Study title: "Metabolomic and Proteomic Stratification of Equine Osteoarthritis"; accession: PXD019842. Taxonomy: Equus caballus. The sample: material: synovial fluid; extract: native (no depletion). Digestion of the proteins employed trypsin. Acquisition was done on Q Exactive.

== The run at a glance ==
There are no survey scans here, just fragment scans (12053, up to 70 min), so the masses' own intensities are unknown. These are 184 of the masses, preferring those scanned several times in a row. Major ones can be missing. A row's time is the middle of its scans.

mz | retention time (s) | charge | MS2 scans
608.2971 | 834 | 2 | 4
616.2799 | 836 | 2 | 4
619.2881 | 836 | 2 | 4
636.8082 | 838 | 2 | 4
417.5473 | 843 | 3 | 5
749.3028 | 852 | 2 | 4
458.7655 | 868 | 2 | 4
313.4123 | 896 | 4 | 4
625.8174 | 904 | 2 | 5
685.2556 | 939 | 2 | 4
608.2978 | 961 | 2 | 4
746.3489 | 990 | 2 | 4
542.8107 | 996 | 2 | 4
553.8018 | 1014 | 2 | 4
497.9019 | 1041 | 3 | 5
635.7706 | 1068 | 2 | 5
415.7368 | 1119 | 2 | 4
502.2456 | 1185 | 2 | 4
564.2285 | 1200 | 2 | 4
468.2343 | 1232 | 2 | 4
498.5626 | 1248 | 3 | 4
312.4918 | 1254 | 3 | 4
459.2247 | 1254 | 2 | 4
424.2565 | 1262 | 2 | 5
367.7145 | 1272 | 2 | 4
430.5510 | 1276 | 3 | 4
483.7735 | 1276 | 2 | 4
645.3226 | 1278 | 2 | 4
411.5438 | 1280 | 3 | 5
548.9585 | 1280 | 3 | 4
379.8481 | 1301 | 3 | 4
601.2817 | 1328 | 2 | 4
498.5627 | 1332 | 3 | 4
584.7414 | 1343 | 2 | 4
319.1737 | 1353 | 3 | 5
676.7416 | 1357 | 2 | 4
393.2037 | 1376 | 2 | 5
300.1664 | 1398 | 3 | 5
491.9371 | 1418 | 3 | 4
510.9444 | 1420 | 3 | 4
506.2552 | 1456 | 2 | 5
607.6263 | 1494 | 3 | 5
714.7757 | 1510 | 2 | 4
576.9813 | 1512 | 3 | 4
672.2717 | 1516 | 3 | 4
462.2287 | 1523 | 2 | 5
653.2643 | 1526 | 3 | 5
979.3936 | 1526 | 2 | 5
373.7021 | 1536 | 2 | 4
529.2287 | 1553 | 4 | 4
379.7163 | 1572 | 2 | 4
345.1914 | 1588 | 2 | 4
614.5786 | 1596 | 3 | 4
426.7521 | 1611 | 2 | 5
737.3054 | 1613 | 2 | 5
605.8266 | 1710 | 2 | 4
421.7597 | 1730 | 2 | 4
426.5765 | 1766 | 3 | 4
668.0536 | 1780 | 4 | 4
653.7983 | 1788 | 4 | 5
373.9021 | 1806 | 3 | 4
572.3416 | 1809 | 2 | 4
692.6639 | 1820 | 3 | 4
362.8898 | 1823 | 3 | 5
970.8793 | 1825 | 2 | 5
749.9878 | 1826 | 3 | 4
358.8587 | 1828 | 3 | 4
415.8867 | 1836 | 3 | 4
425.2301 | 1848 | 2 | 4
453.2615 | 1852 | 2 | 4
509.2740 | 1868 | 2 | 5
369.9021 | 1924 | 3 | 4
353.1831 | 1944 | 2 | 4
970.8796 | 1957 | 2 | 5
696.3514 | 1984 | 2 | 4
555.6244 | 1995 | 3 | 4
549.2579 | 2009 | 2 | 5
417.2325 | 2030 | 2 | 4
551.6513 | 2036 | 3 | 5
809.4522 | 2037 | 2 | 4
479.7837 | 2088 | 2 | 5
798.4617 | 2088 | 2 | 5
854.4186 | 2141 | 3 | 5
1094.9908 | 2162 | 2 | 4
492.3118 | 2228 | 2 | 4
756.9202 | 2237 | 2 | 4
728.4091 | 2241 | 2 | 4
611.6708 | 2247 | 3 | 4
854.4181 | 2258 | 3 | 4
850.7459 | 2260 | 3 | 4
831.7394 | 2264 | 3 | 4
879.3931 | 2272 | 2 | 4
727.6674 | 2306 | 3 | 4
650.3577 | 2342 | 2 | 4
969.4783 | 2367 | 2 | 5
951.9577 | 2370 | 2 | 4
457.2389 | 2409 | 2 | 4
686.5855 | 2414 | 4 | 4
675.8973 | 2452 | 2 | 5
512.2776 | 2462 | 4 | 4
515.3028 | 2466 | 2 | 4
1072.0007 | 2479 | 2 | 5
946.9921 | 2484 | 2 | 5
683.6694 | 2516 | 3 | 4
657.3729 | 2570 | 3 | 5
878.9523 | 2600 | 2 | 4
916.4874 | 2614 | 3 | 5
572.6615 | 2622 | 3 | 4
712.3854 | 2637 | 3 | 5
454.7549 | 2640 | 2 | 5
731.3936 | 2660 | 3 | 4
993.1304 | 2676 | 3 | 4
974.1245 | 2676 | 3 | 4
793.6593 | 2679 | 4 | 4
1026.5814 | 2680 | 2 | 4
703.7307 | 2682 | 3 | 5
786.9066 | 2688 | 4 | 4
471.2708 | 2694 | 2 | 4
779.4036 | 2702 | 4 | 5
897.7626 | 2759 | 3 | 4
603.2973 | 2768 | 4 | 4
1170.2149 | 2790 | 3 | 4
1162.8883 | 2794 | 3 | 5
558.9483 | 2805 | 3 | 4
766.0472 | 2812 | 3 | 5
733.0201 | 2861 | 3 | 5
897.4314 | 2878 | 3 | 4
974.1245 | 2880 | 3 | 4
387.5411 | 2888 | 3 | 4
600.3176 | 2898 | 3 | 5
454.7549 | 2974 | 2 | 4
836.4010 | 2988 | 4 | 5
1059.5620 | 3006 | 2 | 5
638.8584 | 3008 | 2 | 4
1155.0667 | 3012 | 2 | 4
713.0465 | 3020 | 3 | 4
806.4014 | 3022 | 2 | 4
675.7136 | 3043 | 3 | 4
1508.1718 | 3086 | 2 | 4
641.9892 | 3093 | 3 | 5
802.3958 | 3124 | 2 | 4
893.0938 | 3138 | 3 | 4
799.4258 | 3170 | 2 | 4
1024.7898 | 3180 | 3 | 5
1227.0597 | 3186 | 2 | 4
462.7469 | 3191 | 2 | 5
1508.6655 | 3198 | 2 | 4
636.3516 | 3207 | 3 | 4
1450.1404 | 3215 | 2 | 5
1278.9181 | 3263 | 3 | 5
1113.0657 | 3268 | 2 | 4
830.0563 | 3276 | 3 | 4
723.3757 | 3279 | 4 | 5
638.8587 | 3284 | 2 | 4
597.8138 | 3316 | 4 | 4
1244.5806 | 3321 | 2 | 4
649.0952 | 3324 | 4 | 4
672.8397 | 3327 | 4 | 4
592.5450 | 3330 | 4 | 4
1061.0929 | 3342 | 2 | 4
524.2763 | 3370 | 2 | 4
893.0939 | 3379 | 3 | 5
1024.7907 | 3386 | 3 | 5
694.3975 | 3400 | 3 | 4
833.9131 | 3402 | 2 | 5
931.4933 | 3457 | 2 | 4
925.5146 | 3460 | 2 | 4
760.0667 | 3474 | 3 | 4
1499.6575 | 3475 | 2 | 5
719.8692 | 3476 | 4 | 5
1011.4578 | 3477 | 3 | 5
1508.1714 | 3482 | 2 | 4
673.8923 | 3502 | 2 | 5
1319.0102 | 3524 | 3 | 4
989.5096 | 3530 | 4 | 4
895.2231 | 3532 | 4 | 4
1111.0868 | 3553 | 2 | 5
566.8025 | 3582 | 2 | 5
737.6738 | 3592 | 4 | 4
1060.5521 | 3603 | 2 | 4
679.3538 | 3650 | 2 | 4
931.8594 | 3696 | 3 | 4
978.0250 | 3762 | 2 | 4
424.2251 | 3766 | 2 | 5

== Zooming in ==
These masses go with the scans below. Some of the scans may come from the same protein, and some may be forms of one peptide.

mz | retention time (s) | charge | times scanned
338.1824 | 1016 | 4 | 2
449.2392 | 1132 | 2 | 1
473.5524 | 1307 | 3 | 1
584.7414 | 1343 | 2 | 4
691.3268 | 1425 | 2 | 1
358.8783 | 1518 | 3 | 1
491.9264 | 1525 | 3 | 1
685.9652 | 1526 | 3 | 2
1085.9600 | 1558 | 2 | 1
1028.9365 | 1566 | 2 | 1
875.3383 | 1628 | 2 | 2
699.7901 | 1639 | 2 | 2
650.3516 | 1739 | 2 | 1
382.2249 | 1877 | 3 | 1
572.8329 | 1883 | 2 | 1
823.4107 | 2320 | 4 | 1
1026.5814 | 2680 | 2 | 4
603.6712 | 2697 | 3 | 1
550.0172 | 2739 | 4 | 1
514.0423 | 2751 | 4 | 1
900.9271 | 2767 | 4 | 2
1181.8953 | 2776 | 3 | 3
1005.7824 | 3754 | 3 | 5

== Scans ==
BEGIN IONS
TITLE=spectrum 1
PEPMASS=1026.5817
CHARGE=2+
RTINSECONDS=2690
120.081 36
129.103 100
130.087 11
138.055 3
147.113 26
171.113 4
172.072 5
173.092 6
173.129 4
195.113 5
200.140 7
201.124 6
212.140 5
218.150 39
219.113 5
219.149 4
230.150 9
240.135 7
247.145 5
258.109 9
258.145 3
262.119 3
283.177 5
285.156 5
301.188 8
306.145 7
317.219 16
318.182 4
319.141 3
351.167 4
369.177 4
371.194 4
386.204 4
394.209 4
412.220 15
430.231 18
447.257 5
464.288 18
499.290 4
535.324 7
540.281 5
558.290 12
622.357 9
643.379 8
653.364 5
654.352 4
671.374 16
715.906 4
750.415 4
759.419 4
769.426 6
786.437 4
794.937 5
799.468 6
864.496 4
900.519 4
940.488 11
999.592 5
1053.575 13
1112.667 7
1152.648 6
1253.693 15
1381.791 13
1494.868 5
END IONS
Best match: ATKEQLKTVLGNFSAFVAK, very high
Assignments: y(1) = 147.11, y(2) = 218.15, y(3) = 317.22, y(4) = 464.29, y(5) = 535.32, y(6) = 622.36, y(7) = 769.43, y(9) = 940.49, y(10) = 1053.58, y(11) = 1152.65, y(12) = 1253.69, y(13) = 1381.79, y(14) = 1494.87, b(2) = 173.09, b(3) = 301.19, b(4) = 430.23, b(5) = 558.29, b(6) = 671.37, b(7) = 799.47, b(8) = 900.52, b(9) = 999.59, b(10) = 1112.67, b(13)^2+ = 715.91, b(14)^2+ = 759.42, b(15)^2+ = 794.94, y(1)-H2O = 129.10, y(1)-NH3 = 130.09, y(2)-H2O = 200.14, y(2)-NH3 = 201.12, y(4)-NH3 = 447.26, b(3)-H2O = 283.18, b(4)-H2O = 412.22, b(5)-H2O = 540.28, b(6)-H2O = 653.36, b(6)-NH3 = 654.35, b(14)-H2O^2+ = 750.42, a(6) = 643.38, int(LG) = 171.11, int(GN) = 172.07, int(TK-H2O) = 212.14, int(AF) = 219.11, int(FV-CO) = 219.15, int(TK) = 230.15, int(KE-H2O) = 240.14, int(FV) = 247.15, int(EQ) = 258.11, int(KE) = 258.15, int(NF) = 262.12, int(LGN) = 285.16, int(FSA) = 306.15, int(AFV) = 318.18, int(GNF) = 319.14, int(EQL) = 371.19, int(KEQ) = 386.20, int(KEQL) = 499.29, immonium F = 120.08

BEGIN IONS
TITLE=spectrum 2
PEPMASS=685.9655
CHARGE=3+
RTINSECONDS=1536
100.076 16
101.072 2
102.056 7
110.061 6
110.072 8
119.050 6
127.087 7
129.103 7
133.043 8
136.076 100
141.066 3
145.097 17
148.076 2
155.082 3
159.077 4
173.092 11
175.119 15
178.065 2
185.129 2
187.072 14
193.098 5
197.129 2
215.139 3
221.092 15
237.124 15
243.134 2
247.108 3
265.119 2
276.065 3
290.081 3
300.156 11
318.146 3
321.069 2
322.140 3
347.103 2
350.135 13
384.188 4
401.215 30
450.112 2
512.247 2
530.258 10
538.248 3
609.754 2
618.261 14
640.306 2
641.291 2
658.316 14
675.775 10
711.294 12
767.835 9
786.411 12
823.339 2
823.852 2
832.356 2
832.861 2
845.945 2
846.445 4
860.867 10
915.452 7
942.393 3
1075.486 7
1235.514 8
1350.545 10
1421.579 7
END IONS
Best match: ATYGELADC[Carbamidomethyl]C[Carbamidomethyl]EKQEPER, very high
Assignments: y(1) = 175.12, y(3) = 401.22, y(4) = 530.26, y(5) = 658.32, y(6) = 786.41, y(7) = 915.45, y(8) = 1075.49, y(8)^2+ = 538.25, y(9) = 1235.51, y(9)^2+ = 618.26, y(10) = 1350.55, y(10)^2+ = 675.78, y(11) = 1421.58, y(11)^2+ = 711.29, y(12)^2+ = 767.84, y(13)^2+ = 832.36, y(14)^2+ = 860.87, y(15)^2+ = 942.39, b(2) = 173.09, y(3)-NH3 = 384.19, y(4)-H2O = 512.25, y(5)-H2O = 640.31, y(5)-NH3 = 641.29, y(9)-NH3^2+ = 609.75, b(2)-H2O = 155.08, b(3)-H2O = 318.15, a(2) = 145.10, int(GE-CO) = 159.08, int(LA) = 185.13, int(GE) = 187.07, int(YG-CO) = 193.10, int(EL-CO) = 215.14, int(YG) = 221.09, int(TY-CO) = 237.12, int(EL) = 243.13, int(TY-H2O) = 247.11, int(TY) = 265.12, int(DC[Carbamidomethyl]) = 276.07, int(C[Carbamidomethyl]E) = 290.08, int(GEL) = 300.16, int(C[Carbamidomethyl]C[Carbamidomethyl]) = 321.07, int(TYG) = 322.14, int(ADC[Carbamidomethyl]) = 347.10, int(YGE) = 350.14, int(C[Carbamidomethyl]C[Carbamidomethyl]E) = 450.11, immonium Q = 101.07, immonium E = 102.06, immonium C(cam) = 133.04, immonium Y = 136.08, y(13)^2+ isotope = 832.86

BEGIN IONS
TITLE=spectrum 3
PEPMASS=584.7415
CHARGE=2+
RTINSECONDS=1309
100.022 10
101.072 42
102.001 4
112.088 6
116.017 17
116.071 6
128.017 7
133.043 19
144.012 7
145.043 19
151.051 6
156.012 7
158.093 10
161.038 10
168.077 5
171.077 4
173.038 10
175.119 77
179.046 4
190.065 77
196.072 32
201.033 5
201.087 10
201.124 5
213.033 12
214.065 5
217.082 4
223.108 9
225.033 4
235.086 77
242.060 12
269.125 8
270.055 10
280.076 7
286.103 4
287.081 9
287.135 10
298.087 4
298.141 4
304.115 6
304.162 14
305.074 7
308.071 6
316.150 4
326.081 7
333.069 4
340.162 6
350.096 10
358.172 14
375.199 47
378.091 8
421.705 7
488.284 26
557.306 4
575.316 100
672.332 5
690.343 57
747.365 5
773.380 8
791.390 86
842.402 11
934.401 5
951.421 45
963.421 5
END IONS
Best match: [Carbamidomethyl]-C[Carbamidomethyl]C[Carbamidomethyl]TDSLAER, high
Assignments: y(1) = 175.12, y(2) = 304.16, y(3) = 375.20, y(4) = 488.28, y(5) = 575.32, y(6) = 690.34, y(7) = 791.39, y(8) = 951.42, b(2) = 378.09, y(1)-NH3 = 158.09, y(2)-NH3 = 287.14, y(3)-NH3 = 358.17, y(5)-H2O = 557.31, y(6)-H2O = 672.33, y(7)-H2O = 773.38, y(8)-NH3 = 934.40, a(1) = 190.07, a(2) = 350.10, int(AE) = 201.09, int(SL) = 201.12, int(TD) = 217.08, int(TDS-H2O) = 286.10, int(DSL-H2O) = 298.14, int(TDS) = 304.12, int(DSL) = 316.15, immonium R-NH3 = 112.09, immonium C(cam) = 133.04

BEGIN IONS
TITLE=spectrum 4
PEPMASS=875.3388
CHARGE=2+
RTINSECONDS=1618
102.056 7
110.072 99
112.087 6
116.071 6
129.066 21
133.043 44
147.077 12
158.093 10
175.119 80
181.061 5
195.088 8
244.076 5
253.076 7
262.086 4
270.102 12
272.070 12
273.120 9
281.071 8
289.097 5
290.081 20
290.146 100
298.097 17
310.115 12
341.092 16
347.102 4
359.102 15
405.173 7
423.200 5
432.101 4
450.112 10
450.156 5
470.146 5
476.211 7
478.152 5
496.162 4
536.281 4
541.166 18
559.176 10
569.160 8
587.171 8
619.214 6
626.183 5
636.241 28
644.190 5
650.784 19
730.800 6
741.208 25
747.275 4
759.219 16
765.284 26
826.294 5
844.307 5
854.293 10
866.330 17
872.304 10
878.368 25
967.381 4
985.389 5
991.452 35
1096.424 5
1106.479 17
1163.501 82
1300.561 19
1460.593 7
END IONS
Best match: EC[Carbamidomethyl]C[Carbamidomethyl]HGDLLEC[Carbamidomethyl]ADDR, very high
Assignments: y(1) = 175.12, y(2) = 290.15, y(3) = 405.17, y(4) = 476.21, y(5) = 636.24, y(6) = 765.28, y(7) = 878.37, y(8) = 991.45, y(9) = 1106.48, y(10) = 1163.50, y(11) = 1300.56, y(11)^2+ = 650.78, y(12) = 1460.59, y(12)^2+ = 730.80, b(2) = 290.08, b(3) = 450.11, b(4) = 587.17, b(5) = 644.19, b(6) = 759.22, b(7) = 872.30, b(8) = 985.39, y(1)-NH3 = 158.09, y(2)-NH3 = 273.12, y(5)-NH3 = 619.21, y(6)-H2O = 747.28, b(2)-H2O = 272.07, b(3)-H2O = 432.10, b(4)-H2O = 569.16, b(5)-H2O = 626.18, b(6)-H2O = 741.21, b(7)-H2O = 854.29, b(8)-H2O = 967.38, b(9)-H2O = 1096.42, a(1) = 102.06, a(2) = 262.09, a(4) = 559.18, a(7) = 844.31, precursor-H2O^2+ = 866.33, int(HG) = 195.09, int(C[Carbamidomethyl]H-CO) = 270.10, int(C[Carbamidomethyl]H) = 298.10, int(HGD) = 310.12, int(C[Carbamidomethyl]AD) = 347.10, int(HGDL) = 423.20, int(C[Carbamidomethyl]HGD) = 470.15, immonium H = 110.07, immonium R-NH3 = 112.09, immonium C(cam) = 133.04

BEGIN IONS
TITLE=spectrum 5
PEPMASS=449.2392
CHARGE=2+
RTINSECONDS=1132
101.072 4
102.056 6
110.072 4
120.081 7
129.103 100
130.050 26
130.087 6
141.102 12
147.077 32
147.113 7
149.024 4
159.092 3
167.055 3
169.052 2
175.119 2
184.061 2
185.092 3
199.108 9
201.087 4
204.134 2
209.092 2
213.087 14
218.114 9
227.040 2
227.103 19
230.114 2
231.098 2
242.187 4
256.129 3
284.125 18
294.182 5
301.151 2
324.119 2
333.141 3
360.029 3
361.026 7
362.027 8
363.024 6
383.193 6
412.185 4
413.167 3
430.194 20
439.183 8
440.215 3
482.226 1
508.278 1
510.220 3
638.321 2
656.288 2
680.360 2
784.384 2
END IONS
Best match: LKPEPDAQ, very high
Assignments: y(1) = 147.08, y(2) = 218.11, y(3) = 333.14, y(4) = 430.19, y(6) = 656.29, y(7) = 784.38, b(2) = 242.19, b(6) = 680.36, y(1)-NH3 = 130.05, y(2)-NH3 = 201.09, y(4)-H2O = 412.19, y(4)-NH3 = 413.17, int(PDA) = 284.13, int(PEPD) = 439.18, int(PEPDA) = 510.22, immonium Q = 101.07, immonium E = 102.06

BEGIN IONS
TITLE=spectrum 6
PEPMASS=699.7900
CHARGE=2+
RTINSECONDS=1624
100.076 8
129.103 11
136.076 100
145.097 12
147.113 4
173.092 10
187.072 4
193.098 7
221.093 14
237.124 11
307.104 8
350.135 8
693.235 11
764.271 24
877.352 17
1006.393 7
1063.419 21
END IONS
Compared with scan 2, this peptide measures about 657.31 Da lighter. The peaks in common include that scan's b(2). Shifted by that mass: scan 2's y(10) to 693.24 (y(5) here), y(11) to 764.27 (y(6) here).
Best match: ATYGELAD[Dehydrated]C[Carbamidomethyl]C[Carbamidomethyl]EK, low or ATYGELADC[Carbamidomethyl]C[Carbamidomethyl]E[Dehydrated]K, very low
The peaks do not settle the modification site.
Assignments (best match): y(1) = 147.11, y(5) = 693.24, y(6) = 764.27, y(7) = 877.35, y(8) = 1006.39, y(9) = 1063.42, b(2) = 173.09, y(1)-H2O = 129.10, a(2) = 145.10, int(GE) = 187.07, int(YG-CO) = 193.10, int(YG) = 221.09, int(YGE) = 350.14, immonium Y = 136.08

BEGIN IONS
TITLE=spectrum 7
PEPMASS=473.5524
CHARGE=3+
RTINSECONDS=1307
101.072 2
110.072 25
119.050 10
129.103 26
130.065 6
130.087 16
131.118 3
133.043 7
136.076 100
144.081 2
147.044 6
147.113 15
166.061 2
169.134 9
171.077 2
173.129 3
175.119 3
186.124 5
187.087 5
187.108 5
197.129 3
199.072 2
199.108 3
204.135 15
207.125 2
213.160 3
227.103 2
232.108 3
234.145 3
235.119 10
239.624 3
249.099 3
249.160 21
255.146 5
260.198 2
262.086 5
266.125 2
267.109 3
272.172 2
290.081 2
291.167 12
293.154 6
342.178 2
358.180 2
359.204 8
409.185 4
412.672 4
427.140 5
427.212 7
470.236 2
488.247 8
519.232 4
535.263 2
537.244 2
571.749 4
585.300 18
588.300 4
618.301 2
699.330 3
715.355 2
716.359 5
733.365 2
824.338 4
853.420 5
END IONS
Best match: YIC[Carbamidomethyl]EHQDS[Dehydrated]ISGK, low or YIC[Carbamidomethyl]EHQD[Dehydrated]SISGK, very low
The peaks do not settle the modification site.
Assignments (best match): y(1) = 147.11, y(2) = 204.14, y(3) = 291.17, y(6) = 588.30, y(7) = 716.36, y(8) = 853.42, y(8)^2+ = 427.21, y(10)^2+ = 571.75, y(1)-H2O = 129.10, y(1)-NH3 = 130.09, y(2)-H2O = 186.12, y(2)-NH3 = 187.11, y(7)-NH3 = 699.33, a(2) = 249.16, int(EH-H2O) = 249.10, int(C[Carbamidomethyl]E-CO) = 262.09, int(HQ) = 266.13, int(EH) = 267.11, int(C[Carbamidomethyl]E) = 290.08, int(C[Carbamidomethyl]EH) = 427.14, immonium Q = 101.07, immonium H = 110.07, immonium C(cam) = 133.04, immonium Y = 136.08

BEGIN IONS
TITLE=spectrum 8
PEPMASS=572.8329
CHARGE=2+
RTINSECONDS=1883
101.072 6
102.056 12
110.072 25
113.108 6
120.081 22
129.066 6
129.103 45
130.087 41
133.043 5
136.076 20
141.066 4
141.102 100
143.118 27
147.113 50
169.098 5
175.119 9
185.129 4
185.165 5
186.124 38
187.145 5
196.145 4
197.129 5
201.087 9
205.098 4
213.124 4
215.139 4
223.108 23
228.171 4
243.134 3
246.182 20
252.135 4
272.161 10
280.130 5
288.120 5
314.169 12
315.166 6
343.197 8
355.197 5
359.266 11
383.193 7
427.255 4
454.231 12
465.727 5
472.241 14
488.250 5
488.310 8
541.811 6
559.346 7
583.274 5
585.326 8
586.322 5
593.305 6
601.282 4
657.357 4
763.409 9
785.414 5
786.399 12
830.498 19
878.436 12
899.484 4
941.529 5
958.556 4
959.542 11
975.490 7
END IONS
Best match: K[Carboxymethyl]QSALAELVK, moderate
Assignments: y(1) = 147.11, y(2) = 246.18, y(3) = 359.27, y(4) = 488.31, y(5) = 559.35, y(8) = 830.50, y(9) = 958.56, b(2) = 315.17, b(5) = 586.32, b(6) = 657.36, b(7) = 786.40, b(8) = 899.48, y(1)-H2O = 129.10, y(1)-NH3 = 130.09, y(2)-H2O = 228.17, y(9)-NH3 = 941.53, int(SAL) = 272.16, int(LAE) = 314.17, int(SALA) = 343.20, int(LAEL) = 427.26, immonium Q = 101.07, immonium E = 102.06

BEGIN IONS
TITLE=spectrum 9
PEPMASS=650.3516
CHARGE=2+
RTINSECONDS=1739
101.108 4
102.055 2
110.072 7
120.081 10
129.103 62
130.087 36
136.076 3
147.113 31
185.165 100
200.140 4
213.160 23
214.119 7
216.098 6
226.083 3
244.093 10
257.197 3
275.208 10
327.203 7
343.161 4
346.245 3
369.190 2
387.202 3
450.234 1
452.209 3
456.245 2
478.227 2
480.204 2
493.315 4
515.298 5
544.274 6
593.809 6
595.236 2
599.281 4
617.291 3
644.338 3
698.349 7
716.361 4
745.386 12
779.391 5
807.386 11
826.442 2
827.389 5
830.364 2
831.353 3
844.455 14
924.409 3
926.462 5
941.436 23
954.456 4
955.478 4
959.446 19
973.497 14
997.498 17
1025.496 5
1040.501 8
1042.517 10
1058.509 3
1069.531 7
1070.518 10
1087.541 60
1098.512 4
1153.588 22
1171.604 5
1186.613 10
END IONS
Best match: LVNEVTEFAKK with a sodium ion in place of a proton (+21.982 Da) (unlocalised), high
Assignments: y(1) = 147.11, y(2) = 275.21, y(3) = 346.25, y(4) = 493.32, y(5) = 644.34, y(6) = 745.39, y(7) = 844.46, y(8) = 973.50, y(9) = 1087.54, y(9)^2+ = 544.27, y(10) = 1186.61, y(10)^2+ = 593.81, b(2) = 213.16, b(3) = 327.20, b(4) = 456.25, b(7) = 807.39, b(8) = 954.46, b(9) = 1025.50, b(10) = 1153.59, y(1)-H2O = 129.10, y(1)-NH3 = 130.09, y(2)-H2O = 257.20, y(7)-H2O = 826.44, y(9)-H2O = 1069.53, y(9)-NH3 = 1070.52, a(2) = 185.17, a(7) = 779.39, a(8) = 926.46, a(9) = 997.50, int(AK) = 200.14, int(VN) = 214.12, int(NE-CO) = 216.10, int(NE-H2O) = 226.08, int(NE) = 244.09, int(VNE) = 343.16, immonium K = 101.11, immonium E = 102.06, immonium F = 120.08

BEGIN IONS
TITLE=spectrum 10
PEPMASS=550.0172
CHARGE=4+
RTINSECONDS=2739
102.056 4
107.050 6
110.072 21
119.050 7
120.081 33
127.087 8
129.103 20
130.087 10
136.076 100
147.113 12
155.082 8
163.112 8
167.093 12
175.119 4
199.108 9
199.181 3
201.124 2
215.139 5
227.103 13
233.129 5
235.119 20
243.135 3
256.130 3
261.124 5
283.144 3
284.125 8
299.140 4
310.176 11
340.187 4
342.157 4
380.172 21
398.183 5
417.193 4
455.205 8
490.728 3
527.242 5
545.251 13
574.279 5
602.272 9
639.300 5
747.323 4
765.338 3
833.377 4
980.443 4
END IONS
Best match: unidentified

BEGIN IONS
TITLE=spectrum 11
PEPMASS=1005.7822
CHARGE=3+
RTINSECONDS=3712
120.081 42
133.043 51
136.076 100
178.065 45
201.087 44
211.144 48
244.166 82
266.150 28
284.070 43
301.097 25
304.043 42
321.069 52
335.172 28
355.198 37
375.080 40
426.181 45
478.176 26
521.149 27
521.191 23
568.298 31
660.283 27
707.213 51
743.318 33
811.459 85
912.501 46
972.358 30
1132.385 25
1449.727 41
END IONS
Best match: C[Carbamidomethyl]C[Carbamidomethyl]AEADPPAC[Carbamidomethyl]YATVFDQFTPLVEEPK, high
Assignments: y(2) = 244.17, y(7) = 811.46, y(8) = 912.50, y(12) = 1449.73, b(2) = 321.07, b(4) = 521.15, b(6) = 707.21, b(9) = 972.36, b(10) = 1132.39, y(3)-H2O = 355.20, a(1) = 133.04, int(AE) = 201.09, int(PL) = 211.14, int(PPA) = 266.15, int(PPAC[Carbamidomethyl]) = 426.18, int(PLVEE) = 568.30, int(PPAC[Carbamidomethyl]YA) = 660.28, immonium F = 120.08, immonium Y = 136.08

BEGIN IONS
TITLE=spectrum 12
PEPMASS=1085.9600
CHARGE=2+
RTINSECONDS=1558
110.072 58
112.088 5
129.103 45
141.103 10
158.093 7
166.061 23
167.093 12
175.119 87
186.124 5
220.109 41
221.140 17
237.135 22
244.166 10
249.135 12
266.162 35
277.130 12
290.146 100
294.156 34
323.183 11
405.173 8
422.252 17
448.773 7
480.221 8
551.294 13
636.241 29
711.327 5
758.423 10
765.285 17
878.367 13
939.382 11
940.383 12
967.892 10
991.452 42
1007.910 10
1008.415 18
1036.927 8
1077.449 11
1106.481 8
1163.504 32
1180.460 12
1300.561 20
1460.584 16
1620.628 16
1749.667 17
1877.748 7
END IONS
Relative to scan 4, the neutral mass is about 421.24 Da heavier. Recurring here: that scan's y(5), y(6), y(7), y(8), y(9), y(10), y(11) and y(12). Shifted by that mass: scan 4's b(2) to 711.33 (b(5) here), b(4) to 1008.42 (b(7) here), b(6) to 1180.46 (b(9) here).
Best match: [Carbamidomethyl]-VHKEC[Carbamidomethyl]C[Carbamidomethyl]HGDLLEC[Carbamidomethyl]ADDR, high
Assignments: y(1) = 175.12, y(2) = 290.15, y(3) = 405.17, y(5) = 636.24, y(6) = 765.29, y(7) = 878.37, y(8) = 991.45, y(9) = 1106.48, y(10) = 1163.50, y(11) = 1300.56, y(12) = 1460.58, y(13) = 1620.63, y(14) = 1749.67, y(15) = 1877.75, y(15)^2+ = 939.38, y(16)^2+ = 1007.91, b(2) = 294.16, b(3) = 422.25, b(4) = 551.29, b(5) = 711.33, b(7) = 1008.42, b(9) = 1180.46, y(1)-NH3 = 158.09, a(1) = 129.10, a(2) = 266.16, precursor-NH3^2+ = 1077.45, immonium H = 110.07, immonium R-NH3 = 112.09

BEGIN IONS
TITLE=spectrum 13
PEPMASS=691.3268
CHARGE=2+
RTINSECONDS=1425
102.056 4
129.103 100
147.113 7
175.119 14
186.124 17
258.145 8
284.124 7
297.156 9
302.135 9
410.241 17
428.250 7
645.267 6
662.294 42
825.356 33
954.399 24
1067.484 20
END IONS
Best match: EGKLEYPTC[Carbamidomethyl]ER, very high
Assignments: y(1) = 175.12, y(5) = 662.29, y(6) = 825.36, y(7) = 954.40, y(8) = 1067.48, b(4) = 428.25, y(5)-NH3 = 645.27, b(3)-H2O = 297.16, b(4)-H2O = 410.24, a(1) = 102.06, int(GK) = 186.12

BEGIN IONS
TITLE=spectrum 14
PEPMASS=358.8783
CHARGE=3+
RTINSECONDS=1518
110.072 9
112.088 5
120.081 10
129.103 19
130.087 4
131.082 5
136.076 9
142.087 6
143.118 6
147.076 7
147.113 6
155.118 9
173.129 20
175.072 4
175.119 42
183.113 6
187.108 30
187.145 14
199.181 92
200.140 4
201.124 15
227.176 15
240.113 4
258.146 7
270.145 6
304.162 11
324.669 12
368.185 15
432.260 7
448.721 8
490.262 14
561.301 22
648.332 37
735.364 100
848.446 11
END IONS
Best match: ILLSSAK[Carboxymethyl]ER, moderate
Assignments: y(1) = 175.12, y(2) = 304.16, y(3) = 490.26, y(4) = 561.30, y(5) = 648.33, y(5)^2+ = 324.67, y(6) = 735.36, y(6)^2+ = 368.19, y(7) = 848.45, b(2) = 227.18, a(2) = 199.18, int(SS-CO) = 147.08, int(LS-CO) = 173.13, int(SS) = 175.07, int(LS-H2O) = 183.11, int(LS) = 201.12, int(AK[Carboxymethyl]) = 258.15, immonium R-NH3 = 112.09

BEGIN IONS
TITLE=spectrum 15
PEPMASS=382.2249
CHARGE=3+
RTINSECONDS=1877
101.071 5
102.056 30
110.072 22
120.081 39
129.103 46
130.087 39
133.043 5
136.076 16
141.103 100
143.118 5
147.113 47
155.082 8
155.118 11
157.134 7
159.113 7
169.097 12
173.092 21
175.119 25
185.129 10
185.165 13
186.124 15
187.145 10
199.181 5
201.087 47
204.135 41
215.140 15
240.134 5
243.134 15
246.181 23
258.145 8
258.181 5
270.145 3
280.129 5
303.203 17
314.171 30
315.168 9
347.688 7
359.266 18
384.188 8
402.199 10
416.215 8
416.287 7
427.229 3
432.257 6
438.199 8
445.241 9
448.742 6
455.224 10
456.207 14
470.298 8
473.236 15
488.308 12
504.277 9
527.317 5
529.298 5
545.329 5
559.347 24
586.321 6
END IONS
Best match: K[Carboxymethyl]QSALAELVK, moderate or [Carboxymethyl]-KQSALAELVK, very low
The peaks do not settle the modification site.
Assignments (best match): y(1) = 147.11, y(2) = 246.18, y(3) = 359.27, y(4) = 488.31, y(5) = 559.35, b(2) = 315.17, b(3) = 402.20, b(4) = 473.24, b(5) = 586.32, y(1)-H2O = 129.10, y(1)-NH3 = 130.09, y(4)-H2O = 470.30, b(3)-H2O = 384.19, b(4)-H2O = 455.22, b(4)-NH3 = 456.21, a(1) = 159.11, a(4) = 445.24, int(LAE) = 314.17, immonium Q = 101.07, immonium E = 102.06

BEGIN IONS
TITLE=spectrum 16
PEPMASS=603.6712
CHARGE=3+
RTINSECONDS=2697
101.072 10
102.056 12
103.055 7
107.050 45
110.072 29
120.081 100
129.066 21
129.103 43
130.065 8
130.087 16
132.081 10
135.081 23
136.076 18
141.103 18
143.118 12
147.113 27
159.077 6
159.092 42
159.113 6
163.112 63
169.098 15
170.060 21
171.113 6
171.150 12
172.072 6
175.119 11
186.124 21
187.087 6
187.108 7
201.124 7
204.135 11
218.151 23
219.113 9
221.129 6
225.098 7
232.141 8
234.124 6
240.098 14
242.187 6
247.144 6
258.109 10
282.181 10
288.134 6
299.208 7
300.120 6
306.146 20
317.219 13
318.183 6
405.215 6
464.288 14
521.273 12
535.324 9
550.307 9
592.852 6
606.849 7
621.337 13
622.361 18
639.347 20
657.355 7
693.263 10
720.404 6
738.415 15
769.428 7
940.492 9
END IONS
Relative to scan 1, this peptide measures about 243.16 Da lighter. The peaks in common include that scan's y(1), y(2), y(3), y(4), y(5), y(6), y(7) and y(9). Moved by the same mass: that scan's b(8) to 657.36 (b(5) here).
Best match: EQLK[Carbamidomethyl]TVLGNFSAFVAK, low or [Carbamidomethyl]-EQLKTVLGNFSAFVAK, very low
The peaks do not settle the modification site.
Assignments (best match): y(1) = 147.11, y(2) = 218.15, y(3) = 317.22, y(3)^2+ = 159.11, y(4) = 464.29, y(5) = 535.32, y(6) = 622.36, y(7) = 769.43, y(9) = 940.49, b(2) = 258.11, b(5) = 657.36, y(1)-H2O = 129.10, y(1)-NH3 = 130.09, y(2)-NH3 = 201.12, y(3)-H2O = 299.21, b(2)-H2O = 240.10, b(5)-H2O = 639.35, b(6)-H2O = 738.42, a(1) = 102.06, int(FSA-H2O) = 288.13, int(FSA) = 306.15, int(AFV) = 318.18, int(SAFV) = 405.22, immonium Q = 101.07, immonium F = 120.08

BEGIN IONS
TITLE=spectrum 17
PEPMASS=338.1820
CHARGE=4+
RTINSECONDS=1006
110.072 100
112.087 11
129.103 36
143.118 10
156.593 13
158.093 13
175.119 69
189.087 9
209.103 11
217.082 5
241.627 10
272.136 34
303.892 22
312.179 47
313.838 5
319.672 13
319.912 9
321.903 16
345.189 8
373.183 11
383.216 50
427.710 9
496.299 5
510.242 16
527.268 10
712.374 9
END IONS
Best match: RDTHKSEIAHR, very high
Assignments: y(1) = 175.12, y(2) = 312.18, y(2)^2+ = 156.59, y(3) = 383.22, y(4) = 496.30, y(6) = 712.37, b(2) = 272.14, b(3) = 373.18, b(4) = 510.24, b(5)^2+ = 319.67, b(7)^2+ = 427.71, y(1)-NH3 = 158.09, a(3) = 345.19, int(DT-CO) = 189.09, int(AH) = 209.10, int(DT) = 217.08, immonium H = 110.07, immonium R-NH3 = 112.09

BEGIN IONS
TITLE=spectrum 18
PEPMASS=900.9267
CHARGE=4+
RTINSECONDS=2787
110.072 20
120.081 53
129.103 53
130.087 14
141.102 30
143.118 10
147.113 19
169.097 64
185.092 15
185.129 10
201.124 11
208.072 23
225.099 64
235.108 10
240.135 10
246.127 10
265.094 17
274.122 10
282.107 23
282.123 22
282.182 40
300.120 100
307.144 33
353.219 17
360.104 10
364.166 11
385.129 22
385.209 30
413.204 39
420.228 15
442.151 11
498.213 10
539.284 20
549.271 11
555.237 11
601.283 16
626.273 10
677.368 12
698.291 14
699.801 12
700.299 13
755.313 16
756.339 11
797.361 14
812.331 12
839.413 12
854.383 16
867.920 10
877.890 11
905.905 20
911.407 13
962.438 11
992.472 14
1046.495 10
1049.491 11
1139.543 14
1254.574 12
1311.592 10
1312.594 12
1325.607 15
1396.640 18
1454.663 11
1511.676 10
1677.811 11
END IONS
Best match: SHC[Carbamidomethyl]IAEVK[Glutaryl]EDDLPSDLPALAADFAEDKEIC[Carbamidomethyl]K, very low
Assignments: y(1) = 147.11, y(2) = 307.14, y(3) = 420.23, y(4) = 549.27, y(5) = 677.37, y(8) = 992.47, y(9) = 1139.54, y(10) = 1254.57, y(11) = 1325.61, y(12) = 1396.64, y(15) = 1677.81, y(15)^2+ = 839.41, b(2) = 225.10, b(3) = 385.13, b(4) = 498.21, b(6) = 698.29, b(7) = 797.36, b(11)^2+ = 699.80, b(12) = 1511.68, b(12)^2+ = 756.34, b(16)^2+ = 962.44, y(1)-H2O = 129.10, y(1)-NH3 = 130.09, int(PSD-H2O) = 282.11, int(LPA) = 282.18, int(PSD) = 300.12, int(PALA) = 353.22, int(EDD) = 360.10, int(DLPS) = 413.20, int(PALAAD) = 539.28, immonium H = 110.07, immonium F = 120.08, b(11)^2+ isotope = 700.30

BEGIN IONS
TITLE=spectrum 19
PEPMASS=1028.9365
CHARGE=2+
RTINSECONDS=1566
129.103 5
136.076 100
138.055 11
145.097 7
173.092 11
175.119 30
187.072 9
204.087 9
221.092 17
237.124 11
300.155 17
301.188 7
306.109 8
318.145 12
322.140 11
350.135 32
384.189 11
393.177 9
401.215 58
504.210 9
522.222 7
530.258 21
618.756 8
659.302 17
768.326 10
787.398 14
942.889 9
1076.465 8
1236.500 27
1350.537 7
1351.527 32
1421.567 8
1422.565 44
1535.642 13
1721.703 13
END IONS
Relative to scan 2, this peptide measures about 0.98 Da heavier. The peaks in common include that scan's b(2), y(1), y(3) and y(4). Shifted by that mass, divided by the ion's charge: that scan's y(5) to 659.30, y(6) to 787.40, y(8) to 1076.47, y(9) to 1236.50, y(9)^2+ to 618.76.
Best match: ATYGELADC[Carbamidomethyl]C[Carbamidomethyl]EKQ[Deamidated]EPER, very high
Assignments: y(1) = 175.12, y(3) = 401.22, y(4) = 530.26, y(5) = 659.30, y(6) = 787.40, y(8) = 1076.47, y(9) = 1236.50, y(9)^2+ = 618.76, y(10) = 1351.53, y(11) = 1422.57, y(12) = 1535.64, y(12)^2+ = 768.33, y(14) = 1721.70, y(15)^2+ = 942.89, b(2) = 173.09, b(4) = 393.18, b(5) = 522.22, y(3)-NH3 = 384.19, b(3)-H2O = 318.15, b(5)-H2O = 504.21, a(2) = 145.10, int(GE) = 187.07, int(YG) = 221.09, int(GEL) = 300.16, int(TYG) = 322.14, int(YGE) = 350.14, immonium Y = 136.08

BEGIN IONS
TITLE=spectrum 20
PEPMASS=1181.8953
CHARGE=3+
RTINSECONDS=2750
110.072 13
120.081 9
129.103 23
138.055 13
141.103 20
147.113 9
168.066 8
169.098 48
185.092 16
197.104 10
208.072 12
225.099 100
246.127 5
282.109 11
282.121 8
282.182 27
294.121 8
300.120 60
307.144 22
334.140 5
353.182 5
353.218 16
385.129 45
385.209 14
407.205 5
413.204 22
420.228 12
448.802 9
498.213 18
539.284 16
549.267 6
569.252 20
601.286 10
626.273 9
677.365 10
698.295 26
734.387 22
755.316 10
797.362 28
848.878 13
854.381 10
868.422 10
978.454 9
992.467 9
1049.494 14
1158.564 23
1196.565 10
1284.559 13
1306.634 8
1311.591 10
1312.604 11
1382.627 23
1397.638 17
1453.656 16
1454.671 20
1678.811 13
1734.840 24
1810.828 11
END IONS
Best match: SHC[Carbamidomethyl]IAEVKEDDLPSDLPALAADFAEDK[Carbamidomethyl]EIC[Carbamidomethyl]K, very low or SHC[Carbamidomethyl]IAEVKEDDLPSDLPALAADFAE[Carbamidomethyl]DKEIC[Carbamidomethyl]K, very low or SHC[Carbamidomethyl]IAEVKEDDLPSDLPALAADFAED[Carbamidomethyl]KEIC[Carbamidomethyl]K, very low
The peaks do not settle the modification site.
Assignments (best match): y(1) = 147.11, y(2) = 307.14, y(3) = 420.23, y(4) = 549.27, y(5) = 734.39, y(7) = 978.45, y(8) = 1049.49, y(9) = 1196.57, y(10) = 1311.59, y(11) = 1382.63, y(12) = 1453.66, y(15) = 1734.84, b(2) = 225.10, b(3) = 385.13, b(4) = 498.21, b(5) = 569.25, b(6) = 698.30, b(7) = 797.36, b(11) = 1284.56, b(12) = 1397.64, b(15)^2+ = 848.88, y(1)-H2O = 129.10, a(2) = 197.10, int(PA-CO) = 141.10, int(PA) = 169.10, int(PS) = 185.09, int(PSD-H2O) = 282.11, int(LPA) = 282.18, int(PSD) = 300.12, int(ADF) = 334.14, int(PALA) = 353.22, int(DLPS) = 413.20, int(PALAAD) = 539.28, immonium H = 110.07, immonium F = 120.08, y(10) isotope = 1312.60, y(12) isotope = 1454.67

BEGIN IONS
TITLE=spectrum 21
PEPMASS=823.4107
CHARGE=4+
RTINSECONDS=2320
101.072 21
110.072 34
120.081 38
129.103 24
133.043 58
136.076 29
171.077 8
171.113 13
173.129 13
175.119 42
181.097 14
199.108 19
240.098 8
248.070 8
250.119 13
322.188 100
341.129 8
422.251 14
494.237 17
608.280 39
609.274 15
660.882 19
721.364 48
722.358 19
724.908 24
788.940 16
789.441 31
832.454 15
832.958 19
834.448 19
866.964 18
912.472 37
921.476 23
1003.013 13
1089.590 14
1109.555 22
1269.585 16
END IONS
Best match: KGHVLFRPTVGQQQSC[Carbamidomethyl]PTC[Carbamidomethyl]STSLLNGDFR, very high
Assignments: y(1) = 175.12, y(2) = 322.19, y(4) = 494.24, y(5) = 608.28, y(6) = 721.36, y(7) = 834.45, y(8) = 921.48, y(10) = 1109.56, y(11) = 1269.59, b(4) = 422.25, b(12)^2+ = 660.88, b(13)^2+ = 724.91, b(14)^2+ = 788.94, b(15)^2+ = 832.45, b(16)^2+ = 912.47, b(18)-NH3^2+ = 1003.01, int(PT-CO) = 171.11, int(PT-H2O) = 181.10, int(PT) = 199.11, int(SC[Carbamidomethyl]) = 248.07, immonium Q = 101.07, immonium H = 110.07, immonium F = 120.08, immonium C(cam) = 133.04, b(15)^2+ isotope = 832.96

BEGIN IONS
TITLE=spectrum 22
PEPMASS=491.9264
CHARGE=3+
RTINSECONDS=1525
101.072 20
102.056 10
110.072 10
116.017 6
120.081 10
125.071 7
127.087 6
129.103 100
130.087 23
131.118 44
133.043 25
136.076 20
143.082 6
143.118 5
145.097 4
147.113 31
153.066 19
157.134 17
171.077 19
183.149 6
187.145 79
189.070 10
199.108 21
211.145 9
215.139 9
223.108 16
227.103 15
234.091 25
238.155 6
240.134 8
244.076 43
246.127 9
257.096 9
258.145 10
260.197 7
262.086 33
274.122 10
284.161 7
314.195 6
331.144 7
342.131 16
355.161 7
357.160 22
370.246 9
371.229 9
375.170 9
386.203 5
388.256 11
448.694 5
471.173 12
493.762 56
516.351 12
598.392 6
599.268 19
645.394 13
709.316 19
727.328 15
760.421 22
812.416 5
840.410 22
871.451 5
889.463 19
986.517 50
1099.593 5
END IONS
Best match: IC[Carbamidomethyl]TLPEDEKQIK, very high
Assignments: y(1) = 147.11, y(2) = 260.20, y(3) = 388.26, y(4) = 516.35, y(5) = 645.39, y(6) = 760.42, y(7) = 889.46, y(8) = 986.52, y(8)^2+ = 493.76, y(9) = 1099.59, b(2) = 274.12, b(3) = 375.17, y(1)-H2O = 129.10, y(1)-NH3 = 130.09, y(3)-H2O = 370.25, y(3)-NH3 = 371.23, y(5)-H2O^2+ = 314.20, y(7)-H2O = 871.45, b(3)-H2O = 357.16, a(2) = 246.13, int(PED) = 342.13, int(EKQ) = 386.20, int(PEDE) = 471.17, int(PEDEK) = 599.27, int(PEDEKQ) = 727.33, immonium Q = 101.07, immonium E = 102.06, immonium C(cam) = 133.04

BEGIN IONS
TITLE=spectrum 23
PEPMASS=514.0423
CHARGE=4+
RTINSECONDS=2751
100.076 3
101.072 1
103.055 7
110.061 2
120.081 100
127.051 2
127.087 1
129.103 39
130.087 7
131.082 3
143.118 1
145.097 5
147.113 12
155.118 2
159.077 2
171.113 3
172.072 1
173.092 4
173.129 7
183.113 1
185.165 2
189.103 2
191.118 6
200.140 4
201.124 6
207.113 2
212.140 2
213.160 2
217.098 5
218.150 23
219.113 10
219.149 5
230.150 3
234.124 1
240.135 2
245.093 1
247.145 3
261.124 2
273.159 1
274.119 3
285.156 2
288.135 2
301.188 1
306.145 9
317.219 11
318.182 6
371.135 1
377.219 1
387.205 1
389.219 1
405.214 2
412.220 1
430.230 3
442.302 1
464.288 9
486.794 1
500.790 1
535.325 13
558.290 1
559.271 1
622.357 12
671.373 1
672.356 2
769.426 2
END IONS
Best match: ATKEQLKTVLGNFSAFVAK isolated at M+1, very low or ATKEQ[Deamidated]LKTVLGNFSAFVAK, very low or ATKEQLKTVLGN[Deamidated]FSAFVAK, very low
Assignments (best match): y(1) = 147.11, y(2) = 218.15, y(3) = 317.22, y(4) = 464.29, y(5) = 535.33, y(6) = 622.36, y(7) = 769.43, b(2) = 173.09, b(3) = 301.19, b(4) = 430.23, b(5) = 558.29, b(6) = 671.37, y(1)-H2O = 129.10, y(1)-NH3 = 130.09, y(2)-H2O = 200.14, y(2)-NH3 = 201.12, b(4)-H2O = 412.22, a(2) = 145.10, int(SA-CO) = 131.08, int(LG-CO) = 143.12, int(SA) = 159.08, int(LG) = 171.11, int(GN) = 172.07, int(VL-CO) = 185.17, int(AF-CO) = 191.12, int(TK-H2O) = 212.14, int(VL) = 213.16, int(AF) = 219.11, int(FV-CO) = 219.15, int(TK) = 230.15, int(FV) = 247.15, int(LGN) = 285.16, int(FSA-H2O) = 288.14, int(FSA) = 306.15, int(AFV) = 318.18, int(AFVA) = 389.22, int(SAFV) = 405.21, int(LKTV) = 442.30, immonium Q = 101.07, immonium F = 120.08

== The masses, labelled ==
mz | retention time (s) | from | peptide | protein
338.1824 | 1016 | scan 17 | RDTHKSEIAHR | ALB
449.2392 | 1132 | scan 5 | LKPEPDAQ | ALB
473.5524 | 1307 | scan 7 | YIC[Carbamidomethyl]EHQDS[Dehydrated]ISGK (site uncertain) | ALB
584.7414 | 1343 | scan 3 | [Carbamidomethyl]-C[Carbamidomethyl]C[Carbamidomethyl]TDSLAER | ALB
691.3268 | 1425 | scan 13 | EGKLEYPTC[Carbamidomethyl]ER | CFH
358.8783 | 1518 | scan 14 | ILLSSAK[Carboxymethyl]ER (uncertain) | ALB, if the peptide is right
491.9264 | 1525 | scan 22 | IC[Carbamidomethyl]TLPEDEKQIK | ALB
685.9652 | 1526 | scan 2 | ATYGELADC[Carbamidomethyl]C[Carbamidomethyl]EKQEPER | ALB
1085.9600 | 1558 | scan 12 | [Carbamidomethyl]-VHKEC[Carbamidomethyl]C[Carbamidomethyl]HGDLLEC[Carbamidomethyl]ADDR | ALB
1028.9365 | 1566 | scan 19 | ATYGELADC[Carbamidomethyl]C[Carbamidomethyl]EKQ[Deamidated]EPER | ALB
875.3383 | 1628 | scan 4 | EC[Carbamidomethyl]C[Carbamidomethyl]HGDLLEC[Carbamidomethyl]ADDR | ALB
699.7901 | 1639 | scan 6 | ATYGELAD[Dehydrated]C[Carbamidomethyl]C[Carbamidomethyl]EK (site uncertain) | ALB
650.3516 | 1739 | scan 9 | LVNEVTEFAKK with a sodium ion in place of a proton (+21.982 Da) (unlocalised) | ALB
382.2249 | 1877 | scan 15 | K[Carboxymethyl]QSALAELVK (uncertain) | ALB, if the peptide is right
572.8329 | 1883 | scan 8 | K[Carboxymethyl]QSALAELVK (uncertain) | ALB, if the peptide is right
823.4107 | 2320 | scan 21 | KGHVLFRPTVGQQQSC[Carbamidomethyl]PTC[Carbamidomethyl]STSLLNGDFR | ITIH1
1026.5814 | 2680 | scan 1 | ATKEQLKTVLGNFSAFVAK | ALB
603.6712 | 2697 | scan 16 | EQLK[Carbamidomethyl]TVLGNFSAFVAK (uncertain) | ALB, if the peptide is right
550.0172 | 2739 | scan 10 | not assigned | -
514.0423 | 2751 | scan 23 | ATKEQLKTVLGNFSAFVAK isolated at M+1 (modification uncertain) | ALB
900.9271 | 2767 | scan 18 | SHC[Carbamidomethyl]IAEVK[Glutaryl]EDDLPSDLPALAADFAEDKEIC[Carbamidomethyl]K (only a guess) | ALB, if the peptide is right
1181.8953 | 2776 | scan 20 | SHC[Carbamidomethyl]IAEVKEDDLPSDLPALAADFAEDK[Carbamidomethyl]EIC[Carbamidomethyl]K (only a guess) | ALB, if the peptide is right
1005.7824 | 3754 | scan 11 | C[Carbamidomethyl]C[Carbamidomethyl]AEADPPAC[Carbamidomethyl]YATVFDQFTPLVEEPK | a variant or close relative of ALB

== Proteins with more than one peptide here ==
- Scans 1, 2, 3, 4, 5, 6, 7, 9, 11, 12, 17, 19, 22 and 23: 12 peptides of Albumin (ALB, P35747) or of its close relatives. Scans 8, 14, 15, 16, 18 and 20 may belong here too.